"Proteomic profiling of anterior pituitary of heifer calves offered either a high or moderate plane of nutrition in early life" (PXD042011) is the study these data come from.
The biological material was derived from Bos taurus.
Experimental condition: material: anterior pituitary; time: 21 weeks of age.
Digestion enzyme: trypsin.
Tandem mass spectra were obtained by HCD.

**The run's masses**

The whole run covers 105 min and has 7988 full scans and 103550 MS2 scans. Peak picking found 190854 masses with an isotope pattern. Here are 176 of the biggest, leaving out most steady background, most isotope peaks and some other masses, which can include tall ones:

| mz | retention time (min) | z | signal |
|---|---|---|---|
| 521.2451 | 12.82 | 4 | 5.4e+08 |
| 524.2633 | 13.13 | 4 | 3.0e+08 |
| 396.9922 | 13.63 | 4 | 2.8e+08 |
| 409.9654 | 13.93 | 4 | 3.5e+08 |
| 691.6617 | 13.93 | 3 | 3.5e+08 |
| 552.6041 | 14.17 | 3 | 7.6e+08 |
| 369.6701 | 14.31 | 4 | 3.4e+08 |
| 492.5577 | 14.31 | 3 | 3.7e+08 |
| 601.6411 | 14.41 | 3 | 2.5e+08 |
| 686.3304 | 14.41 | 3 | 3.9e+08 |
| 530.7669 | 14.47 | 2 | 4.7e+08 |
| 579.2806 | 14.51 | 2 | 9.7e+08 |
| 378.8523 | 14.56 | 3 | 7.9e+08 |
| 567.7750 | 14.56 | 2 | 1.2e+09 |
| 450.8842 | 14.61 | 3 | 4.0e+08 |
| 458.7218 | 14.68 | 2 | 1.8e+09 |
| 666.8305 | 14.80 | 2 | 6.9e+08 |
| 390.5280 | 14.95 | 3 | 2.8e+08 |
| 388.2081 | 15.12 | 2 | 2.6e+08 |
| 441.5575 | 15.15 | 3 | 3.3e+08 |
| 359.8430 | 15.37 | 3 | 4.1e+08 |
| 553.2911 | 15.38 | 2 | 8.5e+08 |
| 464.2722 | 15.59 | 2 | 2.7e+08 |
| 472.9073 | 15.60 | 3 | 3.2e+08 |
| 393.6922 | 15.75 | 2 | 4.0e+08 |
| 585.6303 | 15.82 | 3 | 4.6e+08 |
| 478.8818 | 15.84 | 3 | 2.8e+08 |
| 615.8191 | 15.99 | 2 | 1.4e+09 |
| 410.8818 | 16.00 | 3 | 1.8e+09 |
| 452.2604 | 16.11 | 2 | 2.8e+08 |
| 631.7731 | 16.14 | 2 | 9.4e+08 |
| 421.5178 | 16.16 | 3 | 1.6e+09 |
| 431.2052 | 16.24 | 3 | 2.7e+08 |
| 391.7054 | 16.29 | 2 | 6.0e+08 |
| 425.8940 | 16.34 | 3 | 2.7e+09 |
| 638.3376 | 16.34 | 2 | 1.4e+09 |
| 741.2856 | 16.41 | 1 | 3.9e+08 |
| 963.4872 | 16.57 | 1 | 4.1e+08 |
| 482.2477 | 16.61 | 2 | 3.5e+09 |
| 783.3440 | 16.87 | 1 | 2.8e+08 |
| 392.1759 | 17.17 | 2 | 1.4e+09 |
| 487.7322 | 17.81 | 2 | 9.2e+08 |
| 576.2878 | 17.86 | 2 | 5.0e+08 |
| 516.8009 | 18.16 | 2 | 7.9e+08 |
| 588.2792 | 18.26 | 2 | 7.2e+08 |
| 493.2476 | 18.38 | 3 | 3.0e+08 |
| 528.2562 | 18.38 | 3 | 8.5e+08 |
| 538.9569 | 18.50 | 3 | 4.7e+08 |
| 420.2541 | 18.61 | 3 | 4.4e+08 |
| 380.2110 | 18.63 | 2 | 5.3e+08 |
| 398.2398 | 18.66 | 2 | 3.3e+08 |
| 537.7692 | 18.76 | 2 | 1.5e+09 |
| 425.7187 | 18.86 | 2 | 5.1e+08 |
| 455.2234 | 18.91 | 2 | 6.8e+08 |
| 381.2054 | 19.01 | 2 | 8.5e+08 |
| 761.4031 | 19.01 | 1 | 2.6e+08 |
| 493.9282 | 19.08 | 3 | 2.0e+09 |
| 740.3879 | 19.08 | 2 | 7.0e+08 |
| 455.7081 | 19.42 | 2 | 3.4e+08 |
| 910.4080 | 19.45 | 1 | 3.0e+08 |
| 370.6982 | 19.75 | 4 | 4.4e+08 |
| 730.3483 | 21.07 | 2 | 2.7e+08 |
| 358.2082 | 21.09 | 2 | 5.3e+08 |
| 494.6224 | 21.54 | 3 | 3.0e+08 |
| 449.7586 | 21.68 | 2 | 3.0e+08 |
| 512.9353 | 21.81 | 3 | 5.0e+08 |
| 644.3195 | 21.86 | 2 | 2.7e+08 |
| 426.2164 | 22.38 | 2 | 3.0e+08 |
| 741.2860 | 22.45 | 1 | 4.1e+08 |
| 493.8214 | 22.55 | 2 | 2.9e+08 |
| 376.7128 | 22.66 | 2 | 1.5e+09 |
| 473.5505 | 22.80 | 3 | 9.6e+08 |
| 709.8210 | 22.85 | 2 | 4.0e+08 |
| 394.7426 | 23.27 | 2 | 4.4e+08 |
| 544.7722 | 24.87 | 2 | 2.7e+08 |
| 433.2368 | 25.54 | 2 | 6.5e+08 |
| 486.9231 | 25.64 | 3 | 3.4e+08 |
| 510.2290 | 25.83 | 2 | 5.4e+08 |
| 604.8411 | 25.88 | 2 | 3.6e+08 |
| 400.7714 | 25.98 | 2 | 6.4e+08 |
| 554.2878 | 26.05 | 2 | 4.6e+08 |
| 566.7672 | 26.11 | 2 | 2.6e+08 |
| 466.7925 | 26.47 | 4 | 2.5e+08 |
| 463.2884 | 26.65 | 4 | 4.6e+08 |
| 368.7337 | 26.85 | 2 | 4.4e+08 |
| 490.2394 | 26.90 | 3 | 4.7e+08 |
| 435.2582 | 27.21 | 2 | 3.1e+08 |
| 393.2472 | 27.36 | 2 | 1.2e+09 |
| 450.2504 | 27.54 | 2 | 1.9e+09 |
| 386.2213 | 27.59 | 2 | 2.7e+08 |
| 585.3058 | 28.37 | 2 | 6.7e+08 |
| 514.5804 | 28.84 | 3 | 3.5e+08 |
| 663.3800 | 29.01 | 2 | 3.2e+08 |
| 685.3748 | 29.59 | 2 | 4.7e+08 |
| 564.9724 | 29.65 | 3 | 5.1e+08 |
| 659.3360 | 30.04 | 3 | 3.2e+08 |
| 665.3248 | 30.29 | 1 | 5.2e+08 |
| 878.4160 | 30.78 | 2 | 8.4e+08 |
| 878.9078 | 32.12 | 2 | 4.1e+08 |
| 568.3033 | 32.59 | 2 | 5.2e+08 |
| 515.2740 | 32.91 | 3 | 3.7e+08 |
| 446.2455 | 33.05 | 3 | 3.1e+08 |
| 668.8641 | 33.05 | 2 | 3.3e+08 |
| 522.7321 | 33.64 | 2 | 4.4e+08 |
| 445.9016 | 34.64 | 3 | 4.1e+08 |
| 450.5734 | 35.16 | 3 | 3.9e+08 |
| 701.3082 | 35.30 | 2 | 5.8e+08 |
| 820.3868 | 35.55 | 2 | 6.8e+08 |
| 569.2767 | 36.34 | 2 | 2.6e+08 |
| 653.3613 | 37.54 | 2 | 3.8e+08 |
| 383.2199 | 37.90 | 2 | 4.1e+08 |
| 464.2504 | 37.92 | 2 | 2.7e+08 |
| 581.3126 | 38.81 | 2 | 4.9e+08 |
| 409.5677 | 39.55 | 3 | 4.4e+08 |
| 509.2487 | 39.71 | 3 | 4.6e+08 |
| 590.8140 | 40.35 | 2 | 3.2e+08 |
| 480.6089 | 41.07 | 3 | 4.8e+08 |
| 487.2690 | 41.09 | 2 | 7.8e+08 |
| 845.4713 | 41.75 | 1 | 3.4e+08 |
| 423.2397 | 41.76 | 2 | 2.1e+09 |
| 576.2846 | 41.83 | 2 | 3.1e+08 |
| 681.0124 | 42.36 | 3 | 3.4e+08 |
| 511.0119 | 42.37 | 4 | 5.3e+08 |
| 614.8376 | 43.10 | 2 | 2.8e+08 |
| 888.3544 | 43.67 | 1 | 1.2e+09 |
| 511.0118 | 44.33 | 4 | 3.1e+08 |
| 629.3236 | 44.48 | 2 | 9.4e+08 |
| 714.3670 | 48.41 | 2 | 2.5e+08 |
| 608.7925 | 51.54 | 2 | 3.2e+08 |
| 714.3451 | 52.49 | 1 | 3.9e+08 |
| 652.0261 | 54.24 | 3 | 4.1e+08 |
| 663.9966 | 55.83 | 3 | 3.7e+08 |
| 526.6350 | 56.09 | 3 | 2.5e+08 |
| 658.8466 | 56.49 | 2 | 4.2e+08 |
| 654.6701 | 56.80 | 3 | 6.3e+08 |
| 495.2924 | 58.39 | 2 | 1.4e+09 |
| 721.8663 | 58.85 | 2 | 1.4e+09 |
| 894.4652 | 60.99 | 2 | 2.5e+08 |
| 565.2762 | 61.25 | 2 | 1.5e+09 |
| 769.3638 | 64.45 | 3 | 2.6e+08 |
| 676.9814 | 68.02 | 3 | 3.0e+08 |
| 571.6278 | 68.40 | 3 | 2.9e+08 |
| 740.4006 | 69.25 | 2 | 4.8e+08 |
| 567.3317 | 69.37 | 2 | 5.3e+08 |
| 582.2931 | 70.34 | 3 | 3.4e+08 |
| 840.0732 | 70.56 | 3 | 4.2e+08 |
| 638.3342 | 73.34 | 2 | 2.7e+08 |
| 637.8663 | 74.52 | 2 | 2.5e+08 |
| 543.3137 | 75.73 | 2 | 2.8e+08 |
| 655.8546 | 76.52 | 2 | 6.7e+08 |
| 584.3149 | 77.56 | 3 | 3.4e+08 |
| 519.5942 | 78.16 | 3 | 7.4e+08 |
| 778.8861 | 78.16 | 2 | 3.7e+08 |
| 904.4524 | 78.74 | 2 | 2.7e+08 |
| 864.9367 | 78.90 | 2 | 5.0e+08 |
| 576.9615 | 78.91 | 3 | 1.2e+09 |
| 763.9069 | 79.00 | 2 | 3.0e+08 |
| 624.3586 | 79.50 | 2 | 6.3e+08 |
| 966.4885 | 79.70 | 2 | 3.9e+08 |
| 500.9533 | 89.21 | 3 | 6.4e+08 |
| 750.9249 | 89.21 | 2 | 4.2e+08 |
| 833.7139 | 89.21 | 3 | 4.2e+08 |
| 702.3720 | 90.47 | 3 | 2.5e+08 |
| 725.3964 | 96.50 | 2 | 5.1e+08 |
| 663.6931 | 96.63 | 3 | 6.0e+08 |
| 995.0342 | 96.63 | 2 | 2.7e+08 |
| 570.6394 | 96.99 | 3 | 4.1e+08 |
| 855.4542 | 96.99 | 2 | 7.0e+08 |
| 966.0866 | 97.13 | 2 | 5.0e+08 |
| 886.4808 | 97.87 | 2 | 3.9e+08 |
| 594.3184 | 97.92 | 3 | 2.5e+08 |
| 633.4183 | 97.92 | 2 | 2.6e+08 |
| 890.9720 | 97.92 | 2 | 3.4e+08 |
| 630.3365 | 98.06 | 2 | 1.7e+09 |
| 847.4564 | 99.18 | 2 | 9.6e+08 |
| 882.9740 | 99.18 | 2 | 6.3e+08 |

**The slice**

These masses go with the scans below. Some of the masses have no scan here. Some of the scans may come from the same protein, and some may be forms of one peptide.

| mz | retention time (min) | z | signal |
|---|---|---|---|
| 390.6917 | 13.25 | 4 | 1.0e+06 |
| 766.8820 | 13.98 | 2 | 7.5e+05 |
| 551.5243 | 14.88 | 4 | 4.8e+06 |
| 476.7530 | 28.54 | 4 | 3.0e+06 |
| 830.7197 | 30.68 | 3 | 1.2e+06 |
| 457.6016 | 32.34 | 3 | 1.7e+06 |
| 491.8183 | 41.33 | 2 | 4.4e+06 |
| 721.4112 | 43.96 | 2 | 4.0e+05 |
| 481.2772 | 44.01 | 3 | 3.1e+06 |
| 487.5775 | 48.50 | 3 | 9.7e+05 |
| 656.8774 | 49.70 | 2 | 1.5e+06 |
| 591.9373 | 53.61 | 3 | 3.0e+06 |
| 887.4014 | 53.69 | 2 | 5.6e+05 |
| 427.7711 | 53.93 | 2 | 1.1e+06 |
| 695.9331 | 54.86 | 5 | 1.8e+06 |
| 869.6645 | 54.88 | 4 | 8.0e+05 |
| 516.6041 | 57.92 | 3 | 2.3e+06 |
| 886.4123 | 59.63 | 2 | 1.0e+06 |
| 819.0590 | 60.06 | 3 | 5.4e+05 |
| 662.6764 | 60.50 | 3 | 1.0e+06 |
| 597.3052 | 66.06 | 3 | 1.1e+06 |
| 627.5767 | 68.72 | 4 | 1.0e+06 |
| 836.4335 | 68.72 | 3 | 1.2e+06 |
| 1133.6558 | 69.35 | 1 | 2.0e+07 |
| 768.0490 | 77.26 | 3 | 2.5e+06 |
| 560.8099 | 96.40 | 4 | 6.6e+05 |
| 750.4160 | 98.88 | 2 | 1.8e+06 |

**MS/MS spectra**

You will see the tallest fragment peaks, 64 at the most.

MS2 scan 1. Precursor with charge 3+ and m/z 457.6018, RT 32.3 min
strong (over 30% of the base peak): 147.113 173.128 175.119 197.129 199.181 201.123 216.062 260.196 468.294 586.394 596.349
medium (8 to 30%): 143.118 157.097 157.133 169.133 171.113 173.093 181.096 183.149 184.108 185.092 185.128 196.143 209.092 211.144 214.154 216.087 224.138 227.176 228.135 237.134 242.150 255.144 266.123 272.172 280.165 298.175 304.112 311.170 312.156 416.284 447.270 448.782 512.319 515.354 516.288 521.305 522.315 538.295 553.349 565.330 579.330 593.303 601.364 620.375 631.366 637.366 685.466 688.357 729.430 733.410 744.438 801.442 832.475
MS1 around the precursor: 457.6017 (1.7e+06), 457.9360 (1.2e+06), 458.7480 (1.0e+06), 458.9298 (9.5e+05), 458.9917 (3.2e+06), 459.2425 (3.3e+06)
Fragment matches:
175.119,y1+
272.172,y2+
468.294,y4+
596.349,y5+
733.410,y6+
832.475,y7+
565.330,y10++
242.150,b2+
255.144,y2-NH3+
579.330,y5-NH3+
224.138,b2-H2O+
311.170,b3-H2O+
312.156,b3-NH3+
521.305,b5-H2O+
620.375,b6-H2O+
214.154,a2+
280.165,int(LSP-H2O)
298.175,int(LSP)
447.270,int(PLVH)
ID: QLSPLVHQPVPR
Probability: 99%
Protein: Kinesin family member 13B (KIF13B, A0A3Q1NM85)

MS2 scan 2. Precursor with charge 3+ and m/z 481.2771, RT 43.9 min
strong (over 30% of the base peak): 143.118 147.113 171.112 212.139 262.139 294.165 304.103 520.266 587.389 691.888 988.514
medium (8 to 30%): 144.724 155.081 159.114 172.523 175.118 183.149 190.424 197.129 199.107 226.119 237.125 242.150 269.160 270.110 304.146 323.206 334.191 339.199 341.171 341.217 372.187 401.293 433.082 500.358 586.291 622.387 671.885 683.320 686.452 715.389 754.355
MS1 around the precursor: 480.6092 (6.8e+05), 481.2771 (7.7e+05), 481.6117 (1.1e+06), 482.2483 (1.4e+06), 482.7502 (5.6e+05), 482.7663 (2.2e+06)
Fragment matches:
147.113,y1+
262.139,y2+
988.514,y8+
671.885,y12++
171.112,b2+
341.217,b4+
372.187,y3-H2O+
323.206,b4-H2O+
143.118,a2+
242.150,int(AGL)
ID: VAGLLPRPTFQDK
Probability: 99%
Protein: Putative lipid scramblase CLPTM1 (CLPTM1, Q2NL17)
Looks chimeric with: RHPEYAVSVLLR/3 at m/z 480.61, with y1+ 175.118, b2+ 294.165, y4+ 500.358, y5+ 587.389, b5+ 683.320, y6+ 686.452

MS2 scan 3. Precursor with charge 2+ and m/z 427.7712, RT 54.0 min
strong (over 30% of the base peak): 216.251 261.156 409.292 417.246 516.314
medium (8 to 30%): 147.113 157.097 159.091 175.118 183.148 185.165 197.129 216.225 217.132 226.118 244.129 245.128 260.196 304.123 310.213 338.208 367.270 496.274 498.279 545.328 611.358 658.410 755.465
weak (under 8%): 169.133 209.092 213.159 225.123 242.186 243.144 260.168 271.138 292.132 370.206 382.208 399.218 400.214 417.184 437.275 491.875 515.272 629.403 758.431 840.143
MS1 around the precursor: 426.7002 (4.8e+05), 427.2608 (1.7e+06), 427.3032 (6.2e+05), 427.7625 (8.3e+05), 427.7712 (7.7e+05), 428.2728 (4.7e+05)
Fragment matches:
147.113,y1+
260.196,y2+
545.328,y5+
658.410,y6+
755.465,y7+
197.129,b2+
310.213,b3+
242.186,y2-H2O+
169.133,a2+
ID: VPLGLDLK
Probability: 98%
Protein: SURP and G-patch domain containing 2 (SUGP2, A0AAA9T8H1)

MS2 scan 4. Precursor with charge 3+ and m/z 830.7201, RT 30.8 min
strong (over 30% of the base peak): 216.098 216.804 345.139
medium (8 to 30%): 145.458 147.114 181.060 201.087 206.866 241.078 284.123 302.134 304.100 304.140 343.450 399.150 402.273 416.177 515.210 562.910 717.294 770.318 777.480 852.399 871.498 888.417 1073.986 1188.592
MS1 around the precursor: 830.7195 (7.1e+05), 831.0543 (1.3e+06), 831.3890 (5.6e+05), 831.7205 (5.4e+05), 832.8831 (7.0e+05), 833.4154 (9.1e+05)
Fragment matches:
147.114,y1+
402.273,y4+
871.498,y8+
1188.592,y11+
216.098,b2+
345.139,b3+
416.177,b4+
717.294,b7+
399.150,b4-NH3+
770.318,b8-H2O+
201.087,int(EA)
284.123,int(EAT-H2O)
302.134,int(EAT)
515.210,int(PSSAGD)
ID: SQEATEAAPSSAGDMADTPRDAALK
Probability: 90%
Protein: Septin 9 (SEPTIN9, A0A3Q1MB56)

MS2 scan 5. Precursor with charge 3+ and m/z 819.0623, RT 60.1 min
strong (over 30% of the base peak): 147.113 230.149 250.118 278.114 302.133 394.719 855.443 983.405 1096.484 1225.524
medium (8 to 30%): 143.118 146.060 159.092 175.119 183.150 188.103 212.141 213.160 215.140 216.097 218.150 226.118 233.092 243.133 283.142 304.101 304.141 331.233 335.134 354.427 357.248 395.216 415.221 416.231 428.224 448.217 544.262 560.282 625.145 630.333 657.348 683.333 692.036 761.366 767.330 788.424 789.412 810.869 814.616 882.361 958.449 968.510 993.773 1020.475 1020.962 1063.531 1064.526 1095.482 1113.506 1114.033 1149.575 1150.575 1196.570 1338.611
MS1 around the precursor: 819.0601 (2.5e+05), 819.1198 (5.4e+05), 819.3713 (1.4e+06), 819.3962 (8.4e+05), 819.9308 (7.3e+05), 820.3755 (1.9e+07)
Fragment matches:
175.119,y1+
958.449,y7+
1095.482,y8+
1196.570,y9+
1020.475,y17++
1113.506,y18++
230.149,b2+
416.231,b3+
212.141,b2-H2O+
159.092,immonium W
ID: TKWGTIEVENTTHC[+57.0215]EFAYLR
Probability: 90%
Protein: Septin 9 (SEPTIN9, A0A3Q1MB56)

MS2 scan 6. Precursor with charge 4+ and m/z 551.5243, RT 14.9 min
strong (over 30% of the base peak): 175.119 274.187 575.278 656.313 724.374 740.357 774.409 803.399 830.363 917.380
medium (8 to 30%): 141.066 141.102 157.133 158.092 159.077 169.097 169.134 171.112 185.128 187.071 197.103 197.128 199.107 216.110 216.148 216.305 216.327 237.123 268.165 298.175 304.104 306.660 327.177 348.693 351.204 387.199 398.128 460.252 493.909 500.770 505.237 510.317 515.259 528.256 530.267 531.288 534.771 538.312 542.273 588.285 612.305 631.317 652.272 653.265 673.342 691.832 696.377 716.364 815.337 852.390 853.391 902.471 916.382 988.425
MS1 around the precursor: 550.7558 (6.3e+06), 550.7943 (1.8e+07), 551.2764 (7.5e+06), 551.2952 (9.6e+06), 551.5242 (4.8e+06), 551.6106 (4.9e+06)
Fragment matches:
175.119,y1+
387.199,y3+
515.259,y5+
612.305,y6+
306.660,y6++
534.771,y9++
656.313,y12++
691.832,y13++
740.357,y14++
493.909,y14+++
187.071,b2+
528.256,b5+
724.374,b7+
158.092,y1-NH3+
159.077,a2+
696.377,a7+
268.165,int(VPA)
ID: ADANRPVPAGGEYRHPGAPDR
Probability: 99%
Protein: Pleiotropic regulator 1 (PLRG1, Q2KID6)

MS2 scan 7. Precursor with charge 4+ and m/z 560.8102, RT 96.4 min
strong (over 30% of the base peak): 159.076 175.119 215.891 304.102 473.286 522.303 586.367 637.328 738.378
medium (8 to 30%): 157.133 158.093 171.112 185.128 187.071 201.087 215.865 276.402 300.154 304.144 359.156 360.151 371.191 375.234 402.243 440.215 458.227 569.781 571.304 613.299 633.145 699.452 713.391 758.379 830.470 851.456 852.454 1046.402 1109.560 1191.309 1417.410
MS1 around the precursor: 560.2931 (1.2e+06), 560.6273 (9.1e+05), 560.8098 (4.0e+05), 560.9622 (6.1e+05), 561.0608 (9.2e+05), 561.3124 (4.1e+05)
Fragment matches:
175.119,y1+
402.243,y3+
473.286,y4+
586.367,y5+
699.452,y6+
613.299,b6+
158.093,y1-NH3+
300.154,int(GIE)
371.191,int(GIEA)
ID: RGVNADKVGIEAAEMLLANLR
Probability: 90%
Protein: RNA 3'-terminal phosphate cyclase (RTCA, Q2HJ88)

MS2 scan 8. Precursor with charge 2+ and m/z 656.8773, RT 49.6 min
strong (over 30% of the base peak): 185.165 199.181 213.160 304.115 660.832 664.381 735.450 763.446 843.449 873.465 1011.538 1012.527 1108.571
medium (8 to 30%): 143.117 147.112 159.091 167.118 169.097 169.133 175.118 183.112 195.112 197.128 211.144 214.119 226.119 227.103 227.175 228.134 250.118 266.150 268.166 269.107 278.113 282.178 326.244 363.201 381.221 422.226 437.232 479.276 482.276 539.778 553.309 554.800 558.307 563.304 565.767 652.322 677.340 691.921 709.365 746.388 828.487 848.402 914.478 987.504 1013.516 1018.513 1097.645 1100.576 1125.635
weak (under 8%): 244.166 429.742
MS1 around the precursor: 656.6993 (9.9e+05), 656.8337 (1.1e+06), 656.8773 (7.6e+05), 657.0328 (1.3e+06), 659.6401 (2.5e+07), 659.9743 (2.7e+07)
Fragment matches:
147.112,y1+
563.304,y5+
677.340,y6+
873.465,y8+
437.232,y8++
987.504,y9+
1100.576,y10+
213.160,b2+
326.244,b3+
185.165,a2+
ID: VILNPVNTDLSK
Probability: 99%
Protein: Kinesin family member 13B (KIF13B, A0A3Q1NM85)
Looks chimeric with: VPERAPLPPPAPPQFQAR/3 at m/z 656.70, with y1+ 175.118, b2+ 197.128, b5+ 553.309, y6+ 746.388, b7+ 763.446, y7+ 843.449, y8+ 914.478, y9+ 1011.538, b11+ 1125.635

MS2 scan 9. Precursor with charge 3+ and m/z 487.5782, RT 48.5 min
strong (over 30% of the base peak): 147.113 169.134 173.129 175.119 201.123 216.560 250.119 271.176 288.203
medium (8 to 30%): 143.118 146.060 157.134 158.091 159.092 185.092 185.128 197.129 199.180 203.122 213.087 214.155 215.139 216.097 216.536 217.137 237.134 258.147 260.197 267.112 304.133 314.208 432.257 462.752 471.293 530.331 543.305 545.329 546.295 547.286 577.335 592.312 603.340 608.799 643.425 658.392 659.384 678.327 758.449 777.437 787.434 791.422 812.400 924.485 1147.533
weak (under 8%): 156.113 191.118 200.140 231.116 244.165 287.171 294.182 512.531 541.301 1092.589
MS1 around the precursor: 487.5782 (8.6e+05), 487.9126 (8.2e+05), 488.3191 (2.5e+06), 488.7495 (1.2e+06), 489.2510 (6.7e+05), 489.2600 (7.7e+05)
Fragment matches:
175.119,y1+
288.203,y2+
658.392,y5+
787.434,y6+
924.485,y7+
462.752,y7++
608.799,y9++
158.091,y1-NH3+
271.176,y2-NH3+
217.137,a2+
ID: LMYEHELEQLR
Probability: 99%
Protein: Kinesin family member 13B (KIF13B, A0A3Q1NM85)

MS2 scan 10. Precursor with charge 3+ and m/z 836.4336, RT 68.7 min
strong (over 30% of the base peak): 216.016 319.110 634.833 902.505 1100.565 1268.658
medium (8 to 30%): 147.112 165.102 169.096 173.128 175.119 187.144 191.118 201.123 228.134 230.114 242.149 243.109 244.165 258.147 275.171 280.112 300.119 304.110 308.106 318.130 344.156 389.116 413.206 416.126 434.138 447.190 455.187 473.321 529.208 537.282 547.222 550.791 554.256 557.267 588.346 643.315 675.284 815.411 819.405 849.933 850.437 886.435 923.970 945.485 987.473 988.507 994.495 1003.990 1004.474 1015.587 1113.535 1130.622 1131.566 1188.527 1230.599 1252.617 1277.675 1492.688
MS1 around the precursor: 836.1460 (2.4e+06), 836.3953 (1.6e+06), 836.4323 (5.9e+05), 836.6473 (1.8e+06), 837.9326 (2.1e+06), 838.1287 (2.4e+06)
Fragment matches:
147.112,y1+
473.321,y4+
588.346,y5+
902.505,y8+
1015.587,y9+
1130.622,y10+
1277.675,y11+
643.315,b7+
815.411,b9+
886.435,b10+
987.473,b11+
1230.599,b14+
1492.688,b16+
923.970,y18-H2O++
1113.535,b13-H2O+
557.267,b13-H2O++
230.114,int(ATG)
ID: RGTGGVDTAATGSVFDISNLDRLGK
Probability: 90%
Protein: Creatine kinase U-type, mitochondrial (CKMT1, Q9TTK8)

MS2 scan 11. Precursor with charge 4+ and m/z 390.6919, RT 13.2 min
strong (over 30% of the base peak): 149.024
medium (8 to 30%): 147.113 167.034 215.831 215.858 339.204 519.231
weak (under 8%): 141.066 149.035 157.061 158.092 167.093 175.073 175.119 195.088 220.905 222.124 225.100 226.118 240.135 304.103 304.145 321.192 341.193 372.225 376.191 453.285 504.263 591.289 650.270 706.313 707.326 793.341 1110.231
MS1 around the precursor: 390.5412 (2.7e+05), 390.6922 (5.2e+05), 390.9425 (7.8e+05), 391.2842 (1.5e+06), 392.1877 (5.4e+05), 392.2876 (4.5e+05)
Fragment matches:
147.113,y1+
341.193,y3+
504.263,y4+
591.289,y5+
706.313,y6+
793.341,y7+
707.326,b13++
240.135,b2-H2O+
339.204,b3-H2O+
453.285,int(KVPQ)
ID: EKVPQNASDSYGHK
Probability: 90%
Protein: Pleiotropic regulator 1 (PLRG1, Q2KID6)

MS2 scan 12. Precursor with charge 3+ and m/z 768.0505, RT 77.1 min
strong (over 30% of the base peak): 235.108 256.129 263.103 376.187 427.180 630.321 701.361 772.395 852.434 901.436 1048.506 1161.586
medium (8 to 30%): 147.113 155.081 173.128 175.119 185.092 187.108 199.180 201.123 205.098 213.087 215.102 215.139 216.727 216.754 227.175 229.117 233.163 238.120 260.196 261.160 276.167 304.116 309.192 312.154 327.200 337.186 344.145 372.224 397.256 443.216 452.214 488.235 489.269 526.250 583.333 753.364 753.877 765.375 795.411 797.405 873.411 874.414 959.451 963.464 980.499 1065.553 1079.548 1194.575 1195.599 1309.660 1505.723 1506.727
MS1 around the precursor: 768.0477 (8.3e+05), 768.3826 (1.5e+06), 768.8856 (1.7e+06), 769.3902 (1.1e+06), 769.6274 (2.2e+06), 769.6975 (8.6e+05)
Fragment matches:
147.113,y1+
260.196,y2+
397.256,y3+
583.333,y4+
795.411,y6+
852.434,y7+
980.499,y8+
1079.548,y9+
1194.575,y10+
1505.723,y13+
753.364,y13++
155.081,b2+
256.129,b3+
797.405,b8+
963.464,y8-NH3+
238.120,b3-H2O+
337.186,b4-H2O+
452.214,b5-H2O+
312.154,int(DVP)
344.145,int(DID)
427.180,int(DVPD)
526.250,int(PDVDV)
1506.727,y13+ isotope
ID: GPTVDIDVPDVDVQGPDWHLK
Probability: 75%
Not ruled out: something unlisted (confidence 25%)

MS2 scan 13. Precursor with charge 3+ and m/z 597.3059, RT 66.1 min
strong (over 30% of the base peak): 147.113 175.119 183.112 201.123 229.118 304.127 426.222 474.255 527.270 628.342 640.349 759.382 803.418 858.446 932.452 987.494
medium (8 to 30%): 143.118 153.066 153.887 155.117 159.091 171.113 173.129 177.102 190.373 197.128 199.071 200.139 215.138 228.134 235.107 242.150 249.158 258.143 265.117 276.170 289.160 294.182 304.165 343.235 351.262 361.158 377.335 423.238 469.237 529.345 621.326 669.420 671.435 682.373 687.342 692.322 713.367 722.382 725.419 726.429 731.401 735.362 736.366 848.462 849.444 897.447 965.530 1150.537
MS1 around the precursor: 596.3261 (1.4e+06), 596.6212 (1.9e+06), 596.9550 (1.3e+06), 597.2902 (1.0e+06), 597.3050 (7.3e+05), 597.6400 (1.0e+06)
Fragment matches:
175.119,y1+
289.160,y2+
426.222,y3+
527.270,y4+
640.349,y5+
803.418,y6+
932.452,y7+
628.342,b6+
759.382,b7+
858.446,b8+
987.494,b9+
1150.537,b10+
173.129,int(LS-CO)
183.112,int(LS-H2O)
197.128,int(IT-H2O)
201.123,int(LS)
215.138,int(IT)
229.118,int(VE)
ID: RAALSEMVEYITHNR
Probability: 99%
Protein: Serine/threonine-protein phosphatase 2A 56 kDa regulatory subunit (PPP2R5C, A0ABI0NVY9)

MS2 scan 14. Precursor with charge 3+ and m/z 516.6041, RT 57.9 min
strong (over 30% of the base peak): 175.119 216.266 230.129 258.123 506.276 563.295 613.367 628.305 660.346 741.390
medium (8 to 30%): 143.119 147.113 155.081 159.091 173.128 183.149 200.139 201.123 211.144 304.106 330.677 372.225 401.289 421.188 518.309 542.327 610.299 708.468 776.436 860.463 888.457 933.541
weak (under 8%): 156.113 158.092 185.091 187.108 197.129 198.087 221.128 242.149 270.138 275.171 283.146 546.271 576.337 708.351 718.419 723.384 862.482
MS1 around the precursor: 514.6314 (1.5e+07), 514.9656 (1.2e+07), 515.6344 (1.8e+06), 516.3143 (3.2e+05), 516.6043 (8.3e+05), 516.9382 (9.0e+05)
Fragment matches:
175.119,y1+
506.276,y4+
563.295,y5+
660.346,y6+
330.677,y6++
628.305,b6+
741.390,b7+
888.457,b8+
158.092,y1-NH3+
546.271,y5-NH3+
610.299,b6-H2O+
723.384,b7-H2O+
860.463,a8+
ID: EGLRGDIFPGPSFR
Probability: 90%
Protein: SURP and G-patch domain containing 2 (SUGP2, A0AAA9T8H1)

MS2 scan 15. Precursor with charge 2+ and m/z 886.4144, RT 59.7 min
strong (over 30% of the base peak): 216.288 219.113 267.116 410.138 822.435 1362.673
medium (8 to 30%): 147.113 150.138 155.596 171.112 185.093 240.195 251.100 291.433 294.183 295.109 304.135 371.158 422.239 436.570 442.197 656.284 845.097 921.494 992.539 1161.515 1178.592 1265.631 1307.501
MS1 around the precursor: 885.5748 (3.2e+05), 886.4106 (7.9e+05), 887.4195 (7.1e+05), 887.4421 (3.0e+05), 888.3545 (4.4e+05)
Fragment matches:
147.113,y1+
294.183,y2+
422.239,y3+
822.435,y7+
921.494,y8+
992.539,y9+
1178.592,y11+
1265.631,y12+
1362.673,y13+
295.109,b2+
410.138,b3+
267.116,a2+
171.112,int(AV)
185.093,int(PS)
371.158,int(PSGE)
ID: YMDPSGEAVGETLQFK
Probability: 99%
Protein: SURP and G-patch domain containing 2 (SUGP2, A0AAA9T8H1)

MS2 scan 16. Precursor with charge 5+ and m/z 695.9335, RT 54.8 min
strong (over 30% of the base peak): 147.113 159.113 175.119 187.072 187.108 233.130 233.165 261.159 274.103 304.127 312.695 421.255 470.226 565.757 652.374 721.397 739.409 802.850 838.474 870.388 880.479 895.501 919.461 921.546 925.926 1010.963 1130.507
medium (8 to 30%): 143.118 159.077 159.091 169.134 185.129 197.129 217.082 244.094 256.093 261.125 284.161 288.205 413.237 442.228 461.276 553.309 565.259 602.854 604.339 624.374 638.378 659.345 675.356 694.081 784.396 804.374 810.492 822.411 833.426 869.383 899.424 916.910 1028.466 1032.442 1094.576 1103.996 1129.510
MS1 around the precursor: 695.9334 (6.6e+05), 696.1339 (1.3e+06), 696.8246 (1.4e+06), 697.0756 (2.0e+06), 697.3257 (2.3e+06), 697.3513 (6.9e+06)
Fragment matches:
175.119,y1+
421.255,y3+
784.396,y6+
899.424,y7+
1028.466,y8+
804.374,y13++
925.926,y16++
1010.963,y18++
1103.996,y20++
553.309,b5+
652.374,b6+
739.409,b7+
838.474,b8+
895.501,b9+
916.910,y16-H2O++
721.397,b7-H2O+
143.118,a2+
244.094,int(GEG)
256.093,int(SEG-H2O)
274.103,int(SEG)
284.161,int(PVS)
ID: GIREPVSVGSASEGEGLGADGQEHKEDTFDVFR
Probability: 90%
Protein: SURP and G-patch domain containing 2 (SUGP2, A0AAA9T8H1)

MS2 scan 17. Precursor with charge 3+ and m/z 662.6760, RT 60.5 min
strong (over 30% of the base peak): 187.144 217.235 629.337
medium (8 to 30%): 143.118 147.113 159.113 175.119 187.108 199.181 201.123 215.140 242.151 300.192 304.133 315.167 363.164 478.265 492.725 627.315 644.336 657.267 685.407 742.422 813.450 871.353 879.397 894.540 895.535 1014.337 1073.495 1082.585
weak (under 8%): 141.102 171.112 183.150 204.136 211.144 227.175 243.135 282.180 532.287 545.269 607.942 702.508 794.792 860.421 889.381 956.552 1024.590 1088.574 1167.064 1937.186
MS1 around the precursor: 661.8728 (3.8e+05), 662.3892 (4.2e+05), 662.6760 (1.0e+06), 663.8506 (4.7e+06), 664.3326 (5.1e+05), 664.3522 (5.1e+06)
Fragment matches:
175.119,y1+
532.287,y5+
629.337,y6+
315.167,y6++
742.422,y7+
813.450,y8+
889.381,b9+
1073.495,b11+
871.353,b9-H2O+
242.151,int(AVA)
282.180,int(ALP)
ID: MPSESAAQSLAVALPASQAR with an M+1 precursor
Probability: 90%
Protein: Pleiotropic regulator 1 (PLRG1, Q2KID6)

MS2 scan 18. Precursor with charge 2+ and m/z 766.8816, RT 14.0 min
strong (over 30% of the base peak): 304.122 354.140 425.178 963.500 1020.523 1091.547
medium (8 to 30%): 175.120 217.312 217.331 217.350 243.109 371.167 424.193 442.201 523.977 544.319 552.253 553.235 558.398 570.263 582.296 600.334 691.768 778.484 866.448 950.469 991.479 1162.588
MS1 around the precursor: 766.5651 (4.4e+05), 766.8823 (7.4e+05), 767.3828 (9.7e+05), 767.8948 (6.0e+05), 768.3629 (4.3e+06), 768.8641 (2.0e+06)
Fragment matches:
175.120,y1+
866.448,y8+
963.500,y9+
1020.523,y10+
1162.588,y12+
243.109,b2+
371.167,b3+
442.201,b4+
570.263,b6+
354.140,b3-NH3+
424.193,b4-H2O+
425.178,b4-NH3+
552.253,b6-H2O+
553.235,b6-NH3+
ID: QNQAAGPPPPNQASR
Probability: 99%
Protein: Kinesin family member 13B (KIF13B, A0A3Q1NM85)

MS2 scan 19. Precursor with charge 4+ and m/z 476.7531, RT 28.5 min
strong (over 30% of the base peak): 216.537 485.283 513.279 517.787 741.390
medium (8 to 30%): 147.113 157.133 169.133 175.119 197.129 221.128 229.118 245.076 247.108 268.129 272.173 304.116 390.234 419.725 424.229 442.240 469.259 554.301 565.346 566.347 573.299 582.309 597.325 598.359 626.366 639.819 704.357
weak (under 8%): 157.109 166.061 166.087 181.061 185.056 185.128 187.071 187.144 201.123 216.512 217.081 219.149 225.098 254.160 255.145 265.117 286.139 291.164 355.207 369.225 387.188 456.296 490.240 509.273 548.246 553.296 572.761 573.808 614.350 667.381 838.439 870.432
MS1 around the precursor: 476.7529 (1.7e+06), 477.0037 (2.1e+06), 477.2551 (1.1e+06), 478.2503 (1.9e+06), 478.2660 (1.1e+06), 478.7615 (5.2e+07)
Fragment matches:
175.119,y1+
272.173,y2+
614.350,y4+
838.439,y6+
419.725,y6++
469.259,y7++
517.787,y8++
582.309,y9++
639.819,y10++
254.160,b2+
355.207,b3+
442.240,b4+
513.279,b5+
626.366,b6+
741.390,b7+
870.432,b8+
157.109,y1-H2O+
255.145,y2-NH3+
597.325,y4-NH3+
509.273,y8-NH3++
573.299,y9-H2O++
424.229,b4-H2O+
485.283,a5+
157.133,int(AL-CO)
169.133,int(PV-CO)
185.128,int(AL)
197.129,int(PV)
201.123,int(LD-CO)
217.081,int(DE-CO)
225.098,int(SH)
229.118,int(LD)
245.076,int(DE)
268.129,int(PTS-H2O)
286.139,int(PTS)
387.188,int(SALD)
ID: RPTSALDEPVSHWRPR
Probability: 99%
Protein: Lipid scramblase CLPTM1L (CLPTM1L, A2VE61)

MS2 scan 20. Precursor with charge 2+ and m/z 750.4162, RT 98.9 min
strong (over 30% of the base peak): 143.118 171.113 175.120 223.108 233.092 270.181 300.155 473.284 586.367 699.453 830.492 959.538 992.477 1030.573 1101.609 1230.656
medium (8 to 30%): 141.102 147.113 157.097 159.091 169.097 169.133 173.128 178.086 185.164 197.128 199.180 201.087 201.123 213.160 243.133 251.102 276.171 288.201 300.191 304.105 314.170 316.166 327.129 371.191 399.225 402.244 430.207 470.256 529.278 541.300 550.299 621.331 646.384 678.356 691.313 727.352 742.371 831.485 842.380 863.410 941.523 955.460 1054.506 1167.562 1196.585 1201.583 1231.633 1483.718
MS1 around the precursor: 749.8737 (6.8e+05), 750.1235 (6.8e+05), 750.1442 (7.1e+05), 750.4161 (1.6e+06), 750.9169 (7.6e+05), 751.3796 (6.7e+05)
Relative to scan 7, this peptide measures about 740.39 Da lighter. Recurring here: scan 7's y1+, y3+, y4+, y5+ and y6+.
Fragment matches:
175.120,y1+
288.201,y2+
402.244,y3+
473.284,y4+
586.367,y5+
699.453,y6+
830.492,y7+
959.538,y8+
1030.573,y9+
1101.609,y10+
1230.656,y11+
157.097,b2+
270.181,b3+
399.225,b4+
470.256,b5+
541.300,b6+
941.523,y8-H2O+
143.118,int(GI-CO)
171.113,int(GI)
201.087,int(EA)
243.133,int(IE)
300.155,int(GIE)
314.170,int(IEA)
371.191,int(GIEA)
ID: VGIEAAEMLLANLR
Probability: 99%
Protein: RNA 3'-terminal phosphate cyclase (RTCA, Q2HJ88)

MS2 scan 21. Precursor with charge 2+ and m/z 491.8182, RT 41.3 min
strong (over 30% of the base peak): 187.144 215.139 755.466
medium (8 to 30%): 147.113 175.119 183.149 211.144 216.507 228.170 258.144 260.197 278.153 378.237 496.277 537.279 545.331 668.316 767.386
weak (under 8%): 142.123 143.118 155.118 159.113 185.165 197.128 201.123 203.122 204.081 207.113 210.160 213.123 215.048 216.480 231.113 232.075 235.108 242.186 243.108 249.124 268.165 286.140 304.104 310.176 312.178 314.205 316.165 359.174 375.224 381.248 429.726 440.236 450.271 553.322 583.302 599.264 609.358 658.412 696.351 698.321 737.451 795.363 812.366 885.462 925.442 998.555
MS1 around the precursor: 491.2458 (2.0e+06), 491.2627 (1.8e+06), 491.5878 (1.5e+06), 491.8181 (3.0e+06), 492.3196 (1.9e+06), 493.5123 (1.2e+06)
Relative to scan 3, the neutral mass is about 128.09 Da heavier. Shared peaks include that scan's y1+, y2+, y5+, y6+ and y7+.
Fragment matches:
147.113,y1+
260.197,y2+
375.224,y3+
545.331,y5+
658.412,y6+
755.466,y7+
378.237,y7++
228.170,b2+
242.186,y2-H2O+
737.451,y7-H2O+
210.160,b2-H2O+
211.144,b2-NH3+
268.165,int(PLG)
286.140,int(GLD)
381.248,int(PLGL)
496.277,int(PLGLD)
609.358,int(PLGLDL)
ID: KVPLGLDLK
Probability: 99%
Protein: SURP and G-patch domain containing 2 (SUGP2, A0AAA9T8H1)

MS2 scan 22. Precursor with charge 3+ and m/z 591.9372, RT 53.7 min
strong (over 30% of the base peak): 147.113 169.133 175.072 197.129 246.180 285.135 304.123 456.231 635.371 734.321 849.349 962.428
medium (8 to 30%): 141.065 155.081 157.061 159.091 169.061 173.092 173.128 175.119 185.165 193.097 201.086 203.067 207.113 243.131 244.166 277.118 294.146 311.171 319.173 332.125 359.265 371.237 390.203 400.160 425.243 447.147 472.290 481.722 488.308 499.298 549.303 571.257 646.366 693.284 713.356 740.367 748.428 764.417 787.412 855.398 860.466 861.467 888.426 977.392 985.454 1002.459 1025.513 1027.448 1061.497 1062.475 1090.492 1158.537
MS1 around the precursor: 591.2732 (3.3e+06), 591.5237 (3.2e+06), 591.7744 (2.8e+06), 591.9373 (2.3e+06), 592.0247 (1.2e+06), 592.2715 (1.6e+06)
Fragment matches:
147.113,y1+
246.180,y2+
359.265,y3+
488.308,y4+
635.371,y5+
764.417,y6+
1025.513,y9+
169.061,b2-H2O+
332.125,b3-H2O+
447.147,b4-H2O+
ID: EGYDFHSSSEFEIVK
Probability: 99%
Protein: Actin related protein 1A (ACTR1A, F2Z4F0)
Looks chimeric with: DSFDDRGPSLNPVLDYDHGSR/4 at m/z 591.27, with y1+ 175.119, b2+ 203.067, y3+ 319.173, y4+ 456.231, y5+ 571.257, y6+ 734.321, y7+ 849.349, y8+ 962.428, b9+ 977.392, y9+ 1061.497

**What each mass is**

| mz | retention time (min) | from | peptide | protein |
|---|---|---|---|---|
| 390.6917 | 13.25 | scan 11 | EKVPQNASDSYGHK | PLRG1 |
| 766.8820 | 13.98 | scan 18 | QNQAAGPPPPNQASR | KIF13B |
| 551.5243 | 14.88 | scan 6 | ADANRPVPAGGEYRHPGAPDR | PLRG1 |
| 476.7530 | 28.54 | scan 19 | RPTSALDEPVSHWRPR | CLPTM1L |
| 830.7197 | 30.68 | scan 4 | SQEATEAAPSSAGDMADTPRDAALK | SEPTIN9 |
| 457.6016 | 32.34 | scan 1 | QLSPLVHQPVPR | KIF13B |
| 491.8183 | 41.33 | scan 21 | KVPLGLDLK | SUGP2 |
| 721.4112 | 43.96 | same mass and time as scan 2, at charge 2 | VAGLLPRPTFQDK | CLPTM1 |
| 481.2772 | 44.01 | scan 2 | VAGLLPRPTFQDK | CLPTM1 |
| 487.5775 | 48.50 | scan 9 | LMYEHELEQLR | KIF13B |
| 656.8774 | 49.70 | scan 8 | VILNPVNTDLSK | KIF13B |
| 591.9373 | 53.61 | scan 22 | EGYDFHSSSEFEIVK | ACTR1A |
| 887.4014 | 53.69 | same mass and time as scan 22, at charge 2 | EGYDFHSSSEFEIVK | ACTR1A |
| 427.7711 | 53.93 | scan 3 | VPLGLDLK | SUGP2 |
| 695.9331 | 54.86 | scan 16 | GIREPVSVGSASEGEGLGADGQEHKEDTFDVFR | SUGP2 |
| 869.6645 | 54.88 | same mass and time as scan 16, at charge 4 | GIREPVSVGSASEGEGLGADGQEHKEDTFDVFR | SUGP2 |
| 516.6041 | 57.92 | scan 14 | EGLRGDIFPGPSFR | SUGP2 |
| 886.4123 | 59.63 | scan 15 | YMDPSGEAVGETLQFK | SUGP2 |
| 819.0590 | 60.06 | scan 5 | TKWGTIEVENTTHC[+57.0215]EFAYLR | SEPTIN9 |
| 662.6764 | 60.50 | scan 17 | MPSESAAQSLAVALPASQAR with an M+1 precursor | PLRG1 |
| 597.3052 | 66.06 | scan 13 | RAALSEMVEYITHNR | PPP2R5C |
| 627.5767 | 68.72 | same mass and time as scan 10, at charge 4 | RGTGGVDTAATGSVFDISNLDRLGK | CKMT1 |
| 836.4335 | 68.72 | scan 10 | RGTGGVDTAATGSVFDISNLDRLGK | CKMT1 |
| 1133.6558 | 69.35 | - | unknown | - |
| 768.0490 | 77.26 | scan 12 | GPTVDIDVPDVDVQGPDWHLK (uncertain) | - |
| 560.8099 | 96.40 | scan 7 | RGVNADKVGIEAAEMLLANLR | RTCA |
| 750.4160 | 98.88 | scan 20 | VGIEAAEMLLANLR | RTCA |

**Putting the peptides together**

- Scans 1, 8, 9 and 18: 4 peptides of Kinesin family member 13B (KIF13B, A0A3Q1NM85). These scans cover residues 172-183, 768-778, 1613-1624 and 1759-1773 of its 2018 residues.
- Scans 3, 14, 15, 16 and 21: 5 peptides of SURP and G-patch domain containing 2 (SUGP2, A0AAA9T8H1). These scans cover residues 44-59, 99-112, 317-325 and 1072-1104 of its 1118 residues.
- Scans 4 and 5: 2 peptides of Septin 9 (SEPTIN9, A0A3Q1MB56). These scans cover residues 237-261 and 517-536 of its 585 residues.
- Scans 6, 11 and 17: 3 peptides of Pleiotropic regulator 1 (PLRG1, Q2KID6). These scans cover residues 67-80 and 117-157 of its 513 residues.
- Scans 7 and 20: 2 peptides of RNA 3'-terminal phosphate cyclase (RTCA, Q2HJ88). These scans cover residues 266-286 of its 366 residues.